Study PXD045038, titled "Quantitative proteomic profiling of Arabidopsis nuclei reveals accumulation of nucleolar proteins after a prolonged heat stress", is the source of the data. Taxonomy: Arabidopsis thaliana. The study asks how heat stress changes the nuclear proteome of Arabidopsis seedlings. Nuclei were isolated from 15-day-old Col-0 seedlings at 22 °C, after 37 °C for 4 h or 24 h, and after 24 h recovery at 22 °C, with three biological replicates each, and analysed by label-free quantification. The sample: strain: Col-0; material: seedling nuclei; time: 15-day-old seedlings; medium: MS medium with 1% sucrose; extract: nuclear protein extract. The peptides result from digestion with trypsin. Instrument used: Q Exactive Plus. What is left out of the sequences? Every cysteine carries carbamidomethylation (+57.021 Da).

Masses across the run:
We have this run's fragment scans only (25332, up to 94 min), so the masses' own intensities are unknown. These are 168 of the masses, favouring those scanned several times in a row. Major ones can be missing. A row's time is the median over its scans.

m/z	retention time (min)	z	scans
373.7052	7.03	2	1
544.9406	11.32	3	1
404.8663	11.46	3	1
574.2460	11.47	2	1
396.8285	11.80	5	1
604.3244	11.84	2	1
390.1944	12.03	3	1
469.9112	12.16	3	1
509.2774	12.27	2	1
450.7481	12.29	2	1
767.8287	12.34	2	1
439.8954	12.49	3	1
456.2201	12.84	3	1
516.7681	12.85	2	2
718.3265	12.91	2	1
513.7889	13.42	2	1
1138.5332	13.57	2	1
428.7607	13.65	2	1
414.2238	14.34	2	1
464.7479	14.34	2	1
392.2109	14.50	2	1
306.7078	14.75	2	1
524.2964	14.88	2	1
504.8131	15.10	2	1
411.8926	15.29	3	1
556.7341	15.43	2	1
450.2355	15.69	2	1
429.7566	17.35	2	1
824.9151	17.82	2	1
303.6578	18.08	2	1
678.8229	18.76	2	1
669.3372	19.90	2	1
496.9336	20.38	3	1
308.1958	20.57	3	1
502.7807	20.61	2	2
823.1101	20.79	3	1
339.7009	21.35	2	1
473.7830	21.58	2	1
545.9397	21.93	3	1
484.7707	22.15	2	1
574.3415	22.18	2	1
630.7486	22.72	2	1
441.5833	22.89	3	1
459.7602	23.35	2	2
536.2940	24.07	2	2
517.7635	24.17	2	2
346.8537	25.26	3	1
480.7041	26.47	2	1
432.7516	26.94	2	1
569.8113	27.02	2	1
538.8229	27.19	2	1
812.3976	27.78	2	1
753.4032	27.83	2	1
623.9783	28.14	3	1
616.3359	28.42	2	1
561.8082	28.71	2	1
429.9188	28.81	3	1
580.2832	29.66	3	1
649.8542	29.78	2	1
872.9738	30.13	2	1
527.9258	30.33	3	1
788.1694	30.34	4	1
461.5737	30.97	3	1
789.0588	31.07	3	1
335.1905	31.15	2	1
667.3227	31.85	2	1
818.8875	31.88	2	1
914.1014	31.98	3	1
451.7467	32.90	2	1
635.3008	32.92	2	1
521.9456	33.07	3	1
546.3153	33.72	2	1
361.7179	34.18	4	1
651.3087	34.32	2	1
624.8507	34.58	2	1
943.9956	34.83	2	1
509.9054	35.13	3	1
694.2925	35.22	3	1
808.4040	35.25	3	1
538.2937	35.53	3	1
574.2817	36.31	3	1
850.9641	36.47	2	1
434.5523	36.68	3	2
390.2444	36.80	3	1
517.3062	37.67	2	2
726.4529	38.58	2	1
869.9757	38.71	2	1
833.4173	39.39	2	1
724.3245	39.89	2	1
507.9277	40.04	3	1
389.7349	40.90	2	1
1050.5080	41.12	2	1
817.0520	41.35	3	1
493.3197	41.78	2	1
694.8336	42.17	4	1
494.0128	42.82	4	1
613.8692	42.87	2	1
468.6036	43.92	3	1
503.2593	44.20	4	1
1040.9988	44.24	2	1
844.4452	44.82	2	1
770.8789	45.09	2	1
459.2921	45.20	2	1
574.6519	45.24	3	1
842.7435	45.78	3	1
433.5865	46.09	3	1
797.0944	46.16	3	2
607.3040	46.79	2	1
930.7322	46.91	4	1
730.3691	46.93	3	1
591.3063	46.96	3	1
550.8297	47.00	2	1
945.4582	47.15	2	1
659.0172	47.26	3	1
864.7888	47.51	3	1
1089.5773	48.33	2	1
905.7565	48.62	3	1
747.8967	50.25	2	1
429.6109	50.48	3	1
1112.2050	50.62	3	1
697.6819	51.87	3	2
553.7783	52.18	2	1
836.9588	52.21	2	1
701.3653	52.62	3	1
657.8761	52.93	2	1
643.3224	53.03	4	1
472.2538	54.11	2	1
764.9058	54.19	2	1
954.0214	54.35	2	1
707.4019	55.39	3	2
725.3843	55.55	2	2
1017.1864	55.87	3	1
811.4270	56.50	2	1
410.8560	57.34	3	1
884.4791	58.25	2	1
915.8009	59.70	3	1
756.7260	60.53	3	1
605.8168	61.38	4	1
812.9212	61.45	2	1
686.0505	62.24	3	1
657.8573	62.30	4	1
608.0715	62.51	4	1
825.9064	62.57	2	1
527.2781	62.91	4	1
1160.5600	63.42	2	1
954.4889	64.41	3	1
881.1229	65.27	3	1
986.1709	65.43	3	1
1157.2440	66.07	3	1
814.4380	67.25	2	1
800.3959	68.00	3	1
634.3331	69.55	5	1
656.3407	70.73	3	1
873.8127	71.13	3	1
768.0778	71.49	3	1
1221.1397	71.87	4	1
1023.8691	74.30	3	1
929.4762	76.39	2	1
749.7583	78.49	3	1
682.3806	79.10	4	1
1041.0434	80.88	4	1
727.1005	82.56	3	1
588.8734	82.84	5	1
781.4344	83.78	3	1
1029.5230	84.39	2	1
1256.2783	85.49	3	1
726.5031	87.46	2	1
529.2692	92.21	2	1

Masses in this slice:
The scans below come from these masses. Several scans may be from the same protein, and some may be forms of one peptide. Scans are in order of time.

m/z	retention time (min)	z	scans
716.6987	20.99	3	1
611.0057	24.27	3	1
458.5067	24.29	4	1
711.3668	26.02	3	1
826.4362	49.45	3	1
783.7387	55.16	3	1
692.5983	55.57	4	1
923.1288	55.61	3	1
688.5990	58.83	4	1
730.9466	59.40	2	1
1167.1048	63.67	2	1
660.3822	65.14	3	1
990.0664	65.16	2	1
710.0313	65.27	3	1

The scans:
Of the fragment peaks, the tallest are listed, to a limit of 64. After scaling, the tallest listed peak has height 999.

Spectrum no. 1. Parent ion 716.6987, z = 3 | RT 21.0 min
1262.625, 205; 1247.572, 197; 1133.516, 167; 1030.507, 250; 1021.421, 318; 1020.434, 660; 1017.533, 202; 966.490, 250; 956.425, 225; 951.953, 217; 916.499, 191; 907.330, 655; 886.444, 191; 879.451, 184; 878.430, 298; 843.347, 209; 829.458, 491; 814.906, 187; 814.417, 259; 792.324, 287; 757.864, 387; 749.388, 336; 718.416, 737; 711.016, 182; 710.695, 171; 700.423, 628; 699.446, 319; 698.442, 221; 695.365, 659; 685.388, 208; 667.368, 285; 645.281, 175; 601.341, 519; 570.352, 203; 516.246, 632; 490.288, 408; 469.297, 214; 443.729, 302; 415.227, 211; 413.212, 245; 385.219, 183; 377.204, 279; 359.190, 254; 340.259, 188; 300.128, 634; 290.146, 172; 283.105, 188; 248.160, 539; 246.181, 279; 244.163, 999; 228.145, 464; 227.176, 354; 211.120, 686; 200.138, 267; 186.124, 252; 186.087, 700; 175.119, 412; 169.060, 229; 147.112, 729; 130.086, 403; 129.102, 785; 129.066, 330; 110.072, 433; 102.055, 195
Possible identities: {"ARPYLVESTTGSHDLQM[Oxidation]VK": "high"}
Annotation:
- 129.102: y1-H2O
- 147.112: y1
- 211.120: b2-NH3
- 695.365: precursor-CH4SO+++
- 700.423: b6
- 601.341: b5
- 829.458: b7
- 228.145: b2
- 110.072: immonium H
- 130.086: y1-NH3
- 757.864: b14++
- 749.388: y6
- 443.729: y7++
- 878.430: b16++
- 246.181: y2
- 814.417: b15++
- 1030.507: y9
- 951.953: b17++
- 415.227: b7++
- 685.388: y6-CH4SO
- 1262.625: b12
- 1017.533: b9
- 102.055: immonium E
- 886.444: y7
- 916.499: b8
- 711.016: precursor-NH3+++
- 710.695: precursor-H2O+++

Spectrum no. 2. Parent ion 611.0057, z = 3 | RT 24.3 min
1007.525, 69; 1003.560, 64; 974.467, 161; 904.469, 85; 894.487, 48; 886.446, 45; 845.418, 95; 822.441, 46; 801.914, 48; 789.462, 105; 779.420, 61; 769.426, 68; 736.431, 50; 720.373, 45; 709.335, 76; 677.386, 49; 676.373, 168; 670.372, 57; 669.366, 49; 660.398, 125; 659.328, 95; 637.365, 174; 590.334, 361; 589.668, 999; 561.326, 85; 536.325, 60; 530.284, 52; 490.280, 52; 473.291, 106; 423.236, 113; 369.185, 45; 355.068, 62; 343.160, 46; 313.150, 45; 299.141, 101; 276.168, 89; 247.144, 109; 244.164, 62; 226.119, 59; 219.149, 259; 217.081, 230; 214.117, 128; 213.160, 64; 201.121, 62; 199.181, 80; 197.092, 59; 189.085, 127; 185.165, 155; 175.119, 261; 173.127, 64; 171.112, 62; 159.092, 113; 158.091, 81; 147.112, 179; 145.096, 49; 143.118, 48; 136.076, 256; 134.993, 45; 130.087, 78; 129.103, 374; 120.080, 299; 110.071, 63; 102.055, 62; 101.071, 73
Possible identities: {"VLTRPM[Oxidation]GDRLPQIYR": "fairly high"}
Annotation:
- 175.119: y1
- 136.076: immonium Y
- 676.373: y5
- 185.165: a2
- 473.291: y7++
- 789.462: y6
- 158.091: y1-NH3
- 101.071: immonium Q
- 213.160: b2
- 886.446: b8

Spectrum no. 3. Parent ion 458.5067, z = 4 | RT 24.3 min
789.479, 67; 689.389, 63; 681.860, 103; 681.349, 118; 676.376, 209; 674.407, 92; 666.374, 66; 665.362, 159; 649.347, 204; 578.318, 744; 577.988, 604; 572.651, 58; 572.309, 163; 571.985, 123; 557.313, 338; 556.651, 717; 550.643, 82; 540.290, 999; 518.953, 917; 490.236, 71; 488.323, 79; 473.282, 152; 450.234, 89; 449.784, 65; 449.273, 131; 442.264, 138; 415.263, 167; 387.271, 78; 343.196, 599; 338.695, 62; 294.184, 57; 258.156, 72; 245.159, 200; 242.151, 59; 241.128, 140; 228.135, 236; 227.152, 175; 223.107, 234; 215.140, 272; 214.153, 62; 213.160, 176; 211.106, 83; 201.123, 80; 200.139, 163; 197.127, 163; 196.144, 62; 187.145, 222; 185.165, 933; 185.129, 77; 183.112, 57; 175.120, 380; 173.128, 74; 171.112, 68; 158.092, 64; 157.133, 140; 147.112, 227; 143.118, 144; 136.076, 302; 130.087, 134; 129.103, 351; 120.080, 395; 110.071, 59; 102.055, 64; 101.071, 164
Same neutral mass as scan 2, in a different charge state and at about the same time. The peaks in common include that scan's b2, y1, y5 and y7++.
Possible identities: {"VLTRPM[Oxidation]GDRLPQIYR": "fairly high"}
Annotation:
- 540.290: y13+++
- 185.165: a2
- 578.318: b10++
- 577.988: y14+++
- 175.120: y1
- 136.076: immonium Y
- 676.376: y5
- 213.160: b2
- 101.071: immonium Q
- 473.282: y7++
- 681.349: y11++
- 681.860: b12-H2O++
- 158.092: y1-NH3
- 338.695: y5++

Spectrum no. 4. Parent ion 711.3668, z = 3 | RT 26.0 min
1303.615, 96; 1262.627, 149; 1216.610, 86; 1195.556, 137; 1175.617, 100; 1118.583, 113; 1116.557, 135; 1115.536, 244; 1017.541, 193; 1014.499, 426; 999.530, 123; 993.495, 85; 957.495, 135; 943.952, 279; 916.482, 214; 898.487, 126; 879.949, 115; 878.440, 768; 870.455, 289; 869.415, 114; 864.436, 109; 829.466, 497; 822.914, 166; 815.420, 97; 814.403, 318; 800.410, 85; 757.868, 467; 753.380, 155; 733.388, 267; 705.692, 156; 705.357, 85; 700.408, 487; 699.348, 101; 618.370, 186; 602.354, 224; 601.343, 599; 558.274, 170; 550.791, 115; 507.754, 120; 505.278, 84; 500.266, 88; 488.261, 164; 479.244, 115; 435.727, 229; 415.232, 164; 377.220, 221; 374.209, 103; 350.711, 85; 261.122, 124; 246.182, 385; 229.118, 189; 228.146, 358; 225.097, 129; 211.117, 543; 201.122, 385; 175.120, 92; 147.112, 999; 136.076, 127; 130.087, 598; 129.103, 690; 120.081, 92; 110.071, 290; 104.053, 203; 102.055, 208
Against scan 1, the neutral mass is about 16.00 Da lighter. Shared peaks include that scan's b8, b9, b12, b14++, b15++, b16++, y1 and y2. Moved by the same mass, divided by the ion's charge: scan 1's b17++ to 943.952, y6 to 733.388, y7 to 870.455, y7++ to 435.727, y9 to 1014.499.
Possible identities: {"ARPYLVESTTGSHDLQMVK": "high"}
Annotation:
- 147.112: y1
- 878.440: b16++
- 129.103: y1-H2O
- 601.343: b5
- 130.087: y1-NH3
- 211.117: b2-NH3
- 829.466: b7
- 700.408: b6
- 757.868: b14++
- 1014.499: y9
- 246.182: y2
- 201.122: internal VE-CO
- 228.146: b2
- 814.403: b15++
- 110.071: immonium H
- 870.455: y7
- 943.952: b17++
- 733.388: y6
- 1115.536: y10
- 435.727: y7++
- 377.220: y3
- 916.482: b8
- 102.055: immonium E
- 104.053: immonium M
- 1017.541: b9
- 229.118: internal VE
- 618.370: y5
- 558.274: y10++
- 822.914: y15++
- 488.261: b4
- 415.232: b7++
- 705.692: precursor-NH3+++
- 1262.627: b12
- 957.495: y8
- 225.097: internal SH
- 136.076: immonium Y
- 898.487: b8-H2O
- 261.122: internal PY
- 999.530: b9-H2O
- 507.754: y9++
- 550.791: b10-H2O++
- 479.244: y8++
- 869.415: b16-H2O++
- 1118.583: b10
- 374.209: internal PYL
- 1175.617: b11
- 1303.615: y12
- 500.266: b9-H2O++
- 1216.610: y11
- 350.711: b6++
- 993.495: b18++
- 705.357: precursor-H2O+++
- 505.278: y4

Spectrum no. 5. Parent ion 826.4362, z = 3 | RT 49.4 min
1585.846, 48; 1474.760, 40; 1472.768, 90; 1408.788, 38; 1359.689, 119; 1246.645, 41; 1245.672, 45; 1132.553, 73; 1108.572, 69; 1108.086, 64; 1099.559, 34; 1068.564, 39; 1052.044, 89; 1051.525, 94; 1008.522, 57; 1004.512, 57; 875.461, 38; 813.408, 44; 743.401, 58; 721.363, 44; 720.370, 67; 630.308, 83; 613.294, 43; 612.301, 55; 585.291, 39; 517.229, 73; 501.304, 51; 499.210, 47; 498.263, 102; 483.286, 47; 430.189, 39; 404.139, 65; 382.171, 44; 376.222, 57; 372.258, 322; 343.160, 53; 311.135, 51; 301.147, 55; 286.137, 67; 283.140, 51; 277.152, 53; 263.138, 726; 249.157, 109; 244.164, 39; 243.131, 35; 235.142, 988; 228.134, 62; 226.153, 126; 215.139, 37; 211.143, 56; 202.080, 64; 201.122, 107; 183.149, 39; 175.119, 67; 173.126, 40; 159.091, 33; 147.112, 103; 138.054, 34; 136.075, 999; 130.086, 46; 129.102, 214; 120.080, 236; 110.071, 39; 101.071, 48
Possible identities: {"VYLSSNDLLLNLQEM[Oxidation]NLEPKK": "high"}
Annotation:
- 136.075: immonium Y
- 235.142: a2
- 263.138: b2
- 372.258: y3
- 129.102: y1-H2O
- 226.153: internal PK
- 1359.689: y11
- 249.157: internal YL-CO
- 201.122: internal LS
- 147.112: y1
- 1051.525: y18++
- 1472.768: y12
- 1132.553: y9
- 404.139: internal SSND
- 1108.086: y19++
- 202.080: internal SN
- 228.134: internal LN
- 376.222: b3
- 1004.512: y8
- 343.160: internal NDL
- 277.152: internal YL
- 501.304: y4
- 101.071: immonium Q
- 1585.846: y13
- 483.286: y4-H2O
- 130.086: y1-NH3
- 1245.672: y10
- 173.126: internal LS-CO
- 430.189: internal SNDL
- 1068.564: y9-CH4SO
- 875.461: y7
- 215.139: internal LE-CO
- 243.131: internal LE
- 1099.559: y19-NH3++

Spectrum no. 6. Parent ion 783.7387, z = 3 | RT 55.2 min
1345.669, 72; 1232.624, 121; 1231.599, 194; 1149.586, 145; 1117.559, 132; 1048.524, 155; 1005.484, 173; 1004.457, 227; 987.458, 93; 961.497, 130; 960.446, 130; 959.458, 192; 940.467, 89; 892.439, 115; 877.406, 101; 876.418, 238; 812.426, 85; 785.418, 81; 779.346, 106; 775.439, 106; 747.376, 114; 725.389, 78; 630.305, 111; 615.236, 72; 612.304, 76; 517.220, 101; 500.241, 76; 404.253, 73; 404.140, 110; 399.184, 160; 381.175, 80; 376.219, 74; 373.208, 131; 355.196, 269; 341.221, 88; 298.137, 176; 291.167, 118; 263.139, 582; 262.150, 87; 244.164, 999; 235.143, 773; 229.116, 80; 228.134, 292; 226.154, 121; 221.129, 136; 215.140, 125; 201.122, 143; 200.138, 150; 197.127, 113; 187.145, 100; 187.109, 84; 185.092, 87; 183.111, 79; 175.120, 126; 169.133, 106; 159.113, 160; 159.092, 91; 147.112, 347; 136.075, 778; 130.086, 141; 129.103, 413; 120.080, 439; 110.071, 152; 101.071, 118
Relative to scan 5, the neutral mass is about 128.09 Da lighter. Shared peaks include scan 5's b2, b3 and y1. Shifted by that mass: that scan's y3 to 244.164 (y2 here), y4 to 373.208 (y3 here), y7 to 747.376 (y6 here), y8 to 876.418 (y7 here), y9 to 1004.457 (y8 here).
Possible identities: {"VYLSSNDLLLNLQEM[Oxidation]NLEPK": "high"}
Annotation:
- 244.164: y2
- 136.075: immonium Y
- 235.143: a2
- 263.139: b2
- 129.103: y1-H2O
- 147.112: y1
- 228.134: internal LN
- 355.196: y3-H2O
- 876.418: y7
- 1004.457: y8
- 1231.599: y10
- 200.138: internal LN-CO
- 201.122: internal LS
- 130.086: y1-NH3
- 1117.559: y9
- 373.208: y3
- 226.154: y2-H2O
- 101.071: immonium Q
- 892.439: b8
- 747.376: y6
- 404.140: internal SSND
- 779.346: b7
- 987.458: y8-NH3
- 940.467: y8-CH4SO
- 341.221: internal LLN
- 187.109: y3++
- 229.116: internal DL
- 183.111: internal LS-H2O
- 376.219: b3

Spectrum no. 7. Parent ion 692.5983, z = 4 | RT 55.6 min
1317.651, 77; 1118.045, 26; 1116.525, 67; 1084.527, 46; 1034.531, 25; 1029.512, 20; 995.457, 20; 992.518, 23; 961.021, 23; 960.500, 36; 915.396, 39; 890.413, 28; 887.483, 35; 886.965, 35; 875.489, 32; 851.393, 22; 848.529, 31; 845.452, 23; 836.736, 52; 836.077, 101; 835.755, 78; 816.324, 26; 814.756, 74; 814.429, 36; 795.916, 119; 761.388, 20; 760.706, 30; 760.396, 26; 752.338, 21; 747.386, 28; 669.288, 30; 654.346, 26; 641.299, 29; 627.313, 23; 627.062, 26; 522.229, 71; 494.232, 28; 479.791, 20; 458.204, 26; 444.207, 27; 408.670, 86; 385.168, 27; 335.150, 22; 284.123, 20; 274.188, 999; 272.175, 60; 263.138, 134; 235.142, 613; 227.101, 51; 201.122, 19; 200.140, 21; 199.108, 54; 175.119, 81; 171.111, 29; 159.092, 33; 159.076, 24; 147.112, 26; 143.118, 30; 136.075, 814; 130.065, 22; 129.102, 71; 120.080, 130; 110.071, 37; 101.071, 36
Possible identities: {"VYPEGTHFM[Oxidation]VPWFERPIIYDVR": "high"}
Annotation:
- 274.188: y2
- 136.075: immonium Y
- 235.142: a2
- 263.138: b2
- 120.080: immonium F
- 795.916: y12++
- 175.119: y1
- 835.755: y20+++
- 522.229: internal PEGTH
- 199.108: internal PE-CO
- 227.101: internal PE
- 110.071: immonium H
- 960.500: y15-CH4SO++
- 159.092: immonium W
- 875.489: y7
- 747.386: y11++
- 385.168: internal PEGT
- 627.062: y20++++
- 654.346: y10++
- 760.396: y18+++
- 159.076: internal GT
- 992.518: y15++
- 845.452: y13++
- 627.313: y20++++ isotope
- 284.123: internal PEG
- 995.457: b16++

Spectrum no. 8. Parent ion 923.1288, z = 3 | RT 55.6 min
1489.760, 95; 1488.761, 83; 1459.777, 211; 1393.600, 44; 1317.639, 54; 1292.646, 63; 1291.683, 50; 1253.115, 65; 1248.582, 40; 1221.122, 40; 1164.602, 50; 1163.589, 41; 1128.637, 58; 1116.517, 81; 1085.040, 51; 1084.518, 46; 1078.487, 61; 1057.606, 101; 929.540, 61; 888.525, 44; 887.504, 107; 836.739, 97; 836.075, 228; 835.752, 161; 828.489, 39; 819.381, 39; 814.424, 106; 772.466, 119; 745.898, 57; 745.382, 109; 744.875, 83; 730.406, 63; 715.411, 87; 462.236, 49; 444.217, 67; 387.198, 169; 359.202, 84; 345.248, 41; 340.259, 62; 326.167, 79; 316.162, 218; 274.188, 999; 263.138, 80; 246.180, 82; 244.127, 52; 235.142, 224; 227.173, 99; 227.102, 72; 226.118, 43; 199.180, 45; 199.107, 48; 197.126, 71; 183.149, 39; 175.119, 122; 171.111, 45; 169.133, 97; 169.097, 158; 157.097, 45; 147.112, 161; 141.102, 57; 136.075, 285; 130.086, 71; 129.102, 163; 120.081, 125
Same neutral mass as scan 7, at another charge and at about the same time. Shared peaks include that scan's b2, y1, y2 and y20+++.
Possible identities: {"VYPEGTHFM[Oxidation]VPWFERPIIYDVR": "low"}
Annotation:
- 274.188: y2
- 136.075: immonium Y
- 235.142: a2
- 835.752: y20+++
- 120.081: immonium F
- 175.119: y1
- 263.138: b2
- 1253.115: y20++
- 1078.487: b9
- 1221.122: y20-CH4SO++

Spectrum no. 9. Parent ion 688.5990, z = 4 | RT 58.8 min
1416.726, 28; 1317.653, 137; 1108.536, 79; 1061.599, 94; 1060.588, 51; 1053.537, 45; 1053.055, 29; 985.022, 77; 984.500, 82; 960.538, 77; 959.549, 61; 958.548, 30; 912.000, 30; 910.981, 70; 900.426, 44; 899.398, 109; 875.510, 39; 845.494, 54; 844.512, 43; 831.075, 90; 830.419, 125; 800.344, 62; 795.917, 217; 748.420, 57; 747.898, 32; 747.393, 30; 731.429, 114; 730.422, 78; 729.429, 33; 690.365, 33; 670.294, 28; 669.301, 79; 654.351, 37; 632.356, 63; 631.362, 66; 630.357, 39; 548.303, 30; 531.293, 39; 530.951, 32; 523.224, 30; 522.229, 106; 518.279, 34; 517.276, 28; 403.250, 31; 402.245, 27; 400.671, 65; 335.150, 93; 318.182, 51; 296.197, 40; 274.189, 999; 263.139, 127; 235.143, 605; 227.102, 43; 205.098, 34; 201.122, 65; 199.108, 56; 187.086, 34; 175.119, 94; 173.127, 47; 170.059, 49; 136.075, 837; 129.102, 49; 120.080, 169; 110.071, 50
Relative to scan 7, this peptide measures about 16.00 Da lighter. Shared peaks include scan 7's b2, y1, y2, y10++, y11++ and y12++. Moved by the same mass, divided by the ion's charge: scan 7's y15++ to 984.500, y20+++ to 830.419.
Possible identities: {"VYPEGTHFMVPWFERPIIYDVR": "fairly high"}
Annotation:
- 274.189: y2
- 136.075: immonium Y
- 235.143: a2
- 795.917: y12++
- 120.080: immonium F
- 1317.653: y21-H2O++
- 263.139: b2
- 830.419: y20+++
- 522.229: internal PEGTH
- 175.119: y1
- 984.500: y15++
- 669.301: internal PEGTHF
- 910.981: y14++
- 199.108: internal PE-CO
- 110.071: immonium H
- 227.102: internal PE
- 875.510: y7
- 654.351: y10++
- 747.898: y11++ isotope
- 530.951: y12+++
- 747.393: y11++
- 1053.055: y16++

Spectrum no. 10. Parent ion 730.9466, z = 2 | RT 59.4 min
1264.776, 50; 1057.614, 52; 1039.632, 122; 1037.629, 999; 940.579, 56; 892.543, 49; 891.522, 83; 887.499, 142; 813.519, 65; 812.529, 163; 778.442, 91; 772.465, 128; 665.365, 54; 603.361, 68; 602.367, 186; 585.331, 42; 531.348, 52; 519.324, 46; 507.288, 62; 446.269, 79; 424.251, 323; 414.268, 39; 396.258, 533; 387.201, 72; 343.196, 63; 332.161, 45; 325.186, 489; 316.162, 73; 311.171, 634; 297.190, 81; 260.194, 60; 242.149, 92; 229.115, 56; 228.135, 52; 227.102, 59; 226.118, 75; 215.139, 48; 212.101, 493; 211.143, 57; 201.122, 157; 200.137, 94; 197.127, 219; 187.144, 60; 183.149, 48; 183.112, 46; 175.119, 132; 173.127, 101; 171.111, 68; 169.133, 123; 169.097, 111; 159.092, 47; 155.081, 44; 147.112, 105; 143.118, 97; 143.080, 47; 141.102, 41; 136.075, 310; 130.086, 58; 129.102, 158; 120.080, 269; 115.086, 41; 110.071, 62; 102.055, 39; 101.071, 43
Possible identities: {"VPNIPGAPALSALLK": "high"}
Annotation:
- 1037.629: y11
- 311.171: b3
- 396.258: a4
- 325.186: internal PNI
- 424.251: b4
- 197.127: b2
- 812.529: y8
- 129.102: y1-H2O
- 169.133: a2
- 147.112: y1
- 226.118: internal PGA
- 343.196: internal ALSA
- 507.288: internal PGAPAL
- 260.194: y2
- 130.086: y1-NH3
- 940.579: y10
- 531.348: y5
- 1264.776: y13
- 519.324: y11++

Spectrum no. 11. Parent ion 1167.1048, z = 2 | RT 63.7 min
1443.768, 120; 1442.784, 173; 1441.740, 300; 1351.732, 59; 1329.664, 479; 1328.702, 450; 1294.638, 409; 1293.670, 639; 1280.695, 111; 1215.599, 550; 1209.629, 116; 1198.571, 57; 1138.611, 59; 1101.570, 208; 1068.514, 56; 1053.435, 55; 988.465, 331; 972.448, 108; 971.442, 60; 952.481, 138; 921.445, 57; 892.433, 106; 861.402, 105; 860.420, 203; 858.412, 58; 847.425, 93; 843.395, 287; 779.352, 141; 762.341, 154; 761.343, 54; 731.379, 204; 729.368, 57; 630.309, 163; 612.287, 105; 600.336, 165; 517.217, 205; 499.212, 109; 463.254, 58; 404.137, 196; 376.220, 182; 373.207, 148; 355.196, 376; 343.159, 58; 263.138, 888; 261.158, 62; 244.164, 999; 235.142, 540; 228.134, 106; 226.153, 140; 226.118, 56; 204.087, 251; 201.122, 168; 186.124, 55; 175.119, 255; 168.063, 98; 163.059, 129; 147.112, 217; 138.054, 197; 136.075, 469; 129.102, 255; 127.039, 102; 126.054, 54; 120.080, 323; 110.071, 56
Compared with scan 6, the neutral mass is about 16.00 Da lighter. The peaks in common include scan 6's b2, b3, b7, b8, y1, y2 and y3. Moved by the same mass: that scan's y6 to 731.379, y7 to 860.420, y8 to 988.465, y9 to 1101.570, y10 to 1215.599.
Possible identities: {"VYLSSNDLLLNLQEMNLEPK": "high"}
Annotation:
- 244.164: y2
- 263.138: b2
- 1215.599: y10
- 235.142: a2
- 136.075: immonium Y
- 1328.702: y11
- 355.196: y3-H2O
- 988.465: y8
- 843.395: y7-NH3
- 129.102: y1-H2O
- 147.112: y1
- 1101.570: y9
- 731.379: y6
- 860.420: y7
- 404.137: internal SSND
- 376.220: b3
- 201.122: internal LS
- 600.336: y5
- 762.341: b7-NH3
- 373.207: y3
- 779.352: b7
- 226.153: y2-H2O
- 228.134: internal LN
- 892.433: b8
- 971.442: y8-NH3
- 343.159: internal NDL
- 463.254: b4
- 1198.571: y10-NH3
- 761.343: b7-H2O

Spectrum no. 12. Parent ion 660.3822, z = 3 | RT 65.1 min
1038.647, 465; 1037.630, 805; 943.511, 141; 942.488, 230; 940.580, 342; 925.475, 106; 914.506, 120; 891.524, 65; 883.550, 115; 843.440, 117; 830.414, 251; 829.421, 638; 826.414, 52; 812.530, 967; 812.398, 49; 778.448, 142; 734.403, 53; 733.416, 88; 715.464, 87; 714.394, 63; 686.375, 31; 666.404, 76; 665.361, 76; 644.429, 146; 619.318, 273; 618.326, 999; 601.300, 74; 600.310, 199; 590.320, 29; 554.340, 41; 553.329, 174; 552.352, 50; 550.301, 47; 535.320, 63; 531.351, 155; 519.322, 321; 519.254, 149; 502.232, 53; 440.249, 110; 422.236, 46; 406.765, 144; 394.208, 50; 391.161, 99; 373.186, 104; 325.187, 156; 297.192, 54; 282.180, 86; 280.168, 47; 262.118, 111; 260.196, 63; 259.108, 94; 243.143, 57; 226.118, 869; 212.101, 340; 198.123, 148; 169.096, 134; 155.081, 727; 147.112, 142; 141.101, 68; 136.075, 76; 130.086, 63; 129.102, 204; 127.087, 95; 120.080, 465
Relative to scan 10, the neutral mass is about 518.25 Da heavier. Recurring here: that scan's y1, y2, y5, y8, y10, y11 and y11++. Shifted by that mass: scan 10's b3 to 829.421 (b7 here), b4 to 942.488 (b8 here).
Possible identities: {"[Acetyl]-SFNKVPNIPGAPALSALLK": "high"}
Annotation:
- 618.326: b5
- 812.530: y8
- 226.118: internal PGA
- 1037.630: y11
- 155.081: internal PG
- 829.421: b7
- 120.080: immonium F
- 940.580: y10
- 212.101: internal PN
- 519.322: y11++
- 942.488: b8
- 129.102: y1-H2O
- 600.310: b5-H2O
- 553.329: internal PALSAL
- 325.187: internal PNI
- 531.351: y5
- 519.254: b4
- 644.429: y6
- 406.765: y8++
- 147.112: y1
- 169.096: internal AP
- 914.506: a8
- 883.550: y9
- 262.118: internal FN
- 440.249: internal PALSA
- 925.475: b8-NH3
- 391.161: b3
- 127.087: internal PG-CO
- 259.108: b2-H2O
- 715.464: y7
- 282.180: internal PAL
- 601.300: b5-NH3
- 141.101: internal AP-CO
- 260.196: y2
- 130.086: y1-NH3
- 243.143: internal NK
- 502.232: b4-NH3
- 394.208: internal PGAPA
- 812.398: b7-NH3
- 422.236: internal PNIP

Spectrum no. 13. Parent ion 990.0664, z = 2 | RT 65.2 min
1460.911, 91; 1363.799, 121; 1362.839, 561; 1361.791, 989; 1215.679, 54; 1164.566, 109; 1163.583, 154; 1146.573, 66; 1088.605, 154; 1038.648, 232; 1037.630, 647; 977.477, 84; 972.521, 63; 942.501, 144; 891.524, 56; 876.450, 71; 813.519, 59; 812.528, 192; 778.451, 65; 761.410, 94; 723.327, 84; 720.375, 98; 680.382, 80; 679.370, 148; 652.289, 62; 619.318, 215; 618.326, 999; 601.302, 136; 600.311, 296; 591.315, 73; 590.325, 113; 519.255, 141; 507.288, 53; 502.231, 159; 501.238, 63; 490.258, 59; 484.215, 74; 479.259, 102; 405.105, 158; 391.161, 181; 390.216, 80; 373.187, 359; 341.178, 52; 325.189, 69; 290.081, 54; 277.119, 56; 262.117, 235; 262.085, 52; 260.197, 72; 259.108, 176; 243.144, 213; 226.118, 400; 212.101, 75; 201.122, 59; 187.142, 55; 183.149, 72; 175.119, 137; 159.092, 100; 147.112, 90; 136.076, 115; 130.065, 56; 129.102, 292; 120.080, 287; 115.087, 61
The same neutral mass as scan 12, at another charge and at about the same time. The peaks in common include scan 12's b3, b4, b5, b8, y1, y2, y8 and y11.
Possible identities: {"[Acetyl]-SFNKVPNIPGAPALSALLK": "fairly high"}
Annotation:
- 618.326: b5
- 1361.791: y14
- 1037.630: y11
- 226.118: internal PGA
- 600.311: b5-H2O
- 129.102: y1-H2O
- 120.080: immonium F
- 262.117: internal FN
- 243.144: internal NK
- 812.528: y8
- 391.161: b3
- 259.108: b2-H2O
- 502.231: b4-NH3
- 942.501: b8
- 519.255: b4
- 601.302: b5-NH3
- 590.325: a5
- 479.259: internal PNIPG
- 1460.911: y15
- 147.112: y1
- 390.216: internal FNK
- 212.101: internal PN
- 260.197: y2
- 325.189: internal PNI
- 501.238: b4-H2O
- 201.122: internal LS
- 277.119: b2

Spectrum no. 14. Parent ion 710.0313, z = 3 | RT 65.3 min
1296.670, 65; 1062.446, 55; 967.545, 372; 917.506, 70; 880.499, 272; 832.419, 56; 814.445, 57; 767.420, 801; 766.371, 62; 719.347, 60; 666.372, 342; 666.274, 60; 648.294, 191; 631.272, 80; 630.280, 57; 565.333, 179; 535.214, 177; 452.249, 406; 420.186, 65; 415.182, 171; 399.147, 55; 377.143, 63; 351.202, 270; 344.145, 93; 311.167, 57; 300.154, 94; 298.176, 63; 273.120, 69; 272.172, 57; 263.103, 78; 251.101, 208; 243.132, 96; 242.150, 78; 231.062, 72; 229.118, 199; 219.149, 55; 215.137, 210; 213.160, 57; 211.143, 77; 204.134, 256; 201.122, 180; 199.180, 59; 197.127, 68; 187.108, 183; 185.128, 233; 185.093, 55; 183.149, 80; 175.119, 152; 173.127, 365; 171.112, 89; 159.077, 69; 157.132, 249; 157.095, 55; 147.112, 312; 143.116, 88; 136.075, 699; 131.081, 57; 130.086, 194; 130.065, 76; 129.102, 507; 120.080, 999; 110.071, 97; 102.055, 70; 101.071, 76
Possible identities: {"ASNFDIALDDVSITTLTFGK": "high"}
Annotation:
- 120.080: immonium F
- 767.420: y7
- 129.102: y1-H2O
- 452.249: y4
- 967.545: y9
- 173.127: internal SI-CO
- 666.372: y6
- 147.112: y1
- 880.499: y8
- 351.202: y3
- 204.134: y2
- 157.132: internal IA-CO
- 185.128: internal IA
- 215.137: internal IT
- 229.118: internal DI
- 130.086: y1-NH3
- 648.294: b6
- 187.108: y2-NH3
- 201.122: internal SI
- 565.333: y5
- 535.214: b5
- 415.182: internal ALDD
- 300.154: internal DIA
- 344.145: internal LDD
- 631.272: b6-NH3
- 263.103: internal FD
- 231.062: internal DD
- 159.077: b2
- 273.120: b3
- 197.127: internal IT-H2O
- 1296.670: y12
- 420.186: b4
- 377.143: internal NFD
- 719.347: b7
- 131.081: a2
- 630.280: b6-H2O
- 832.419: b8

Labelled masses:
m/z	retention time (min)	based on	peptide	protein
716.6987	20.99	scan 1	ARPYLVESTTGSHDLQM[Oxidation]VK	PHB2
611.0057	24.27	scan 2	VLTRPM[Oxidation]GDRLPQIYR	PHB2
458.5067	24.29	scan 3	VLTRPM[Oxidation]GDRLPQIYR	PHB2
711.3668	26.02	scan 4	ARPYLVESTTGSHDLQMVK	PHB2
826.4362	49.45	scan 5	VYLSSNDLLLNLQEM[Oxidation]NLEPKK	PHB2
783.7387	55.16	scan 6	VYLSSNDLLLNLQEM[Oxidation]NLEPK	PHB2
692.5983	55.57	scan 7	VYPEGTHFM[Oxidation]VPWFERPIIYDVR	PHB2
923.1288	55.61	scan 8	VYPEGTHFM[Oxidation]VPWFERPIIYDVR (uncertain)	PHB2, if the peptide is right
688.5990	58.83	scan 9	VYPEGTHFMVPWFERPIIYDVR	PHB2
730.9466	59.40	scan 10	VPNIPGAPALSALLK	PHB2
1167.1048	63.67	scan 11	VYLSSNDLLLNLQEMNLEPK	PHB2
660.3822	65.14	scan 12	[Acetyl]-SFNKVPNIPGAPALSALLK	PHB2
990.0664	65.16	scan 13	[Acetyl]-SFNKVPNIPGAPALSALLK	PHB2
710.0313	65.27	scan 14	ASNFDIALDDVSITTLTFGK	PHB2

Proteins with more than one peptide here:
- Scans 1, 2, 3, 4, 5, 6, 7, 9, 10, 11, 12, 13 and 14: 8 peptides of Prohibitin-2, mitochondrial (PHB2, Q9ZNT7). These scans cover residues 2-20, 58-98, 103-117, 167-186 and 266-286 of its 286 residues. Scan 8 may belong here too.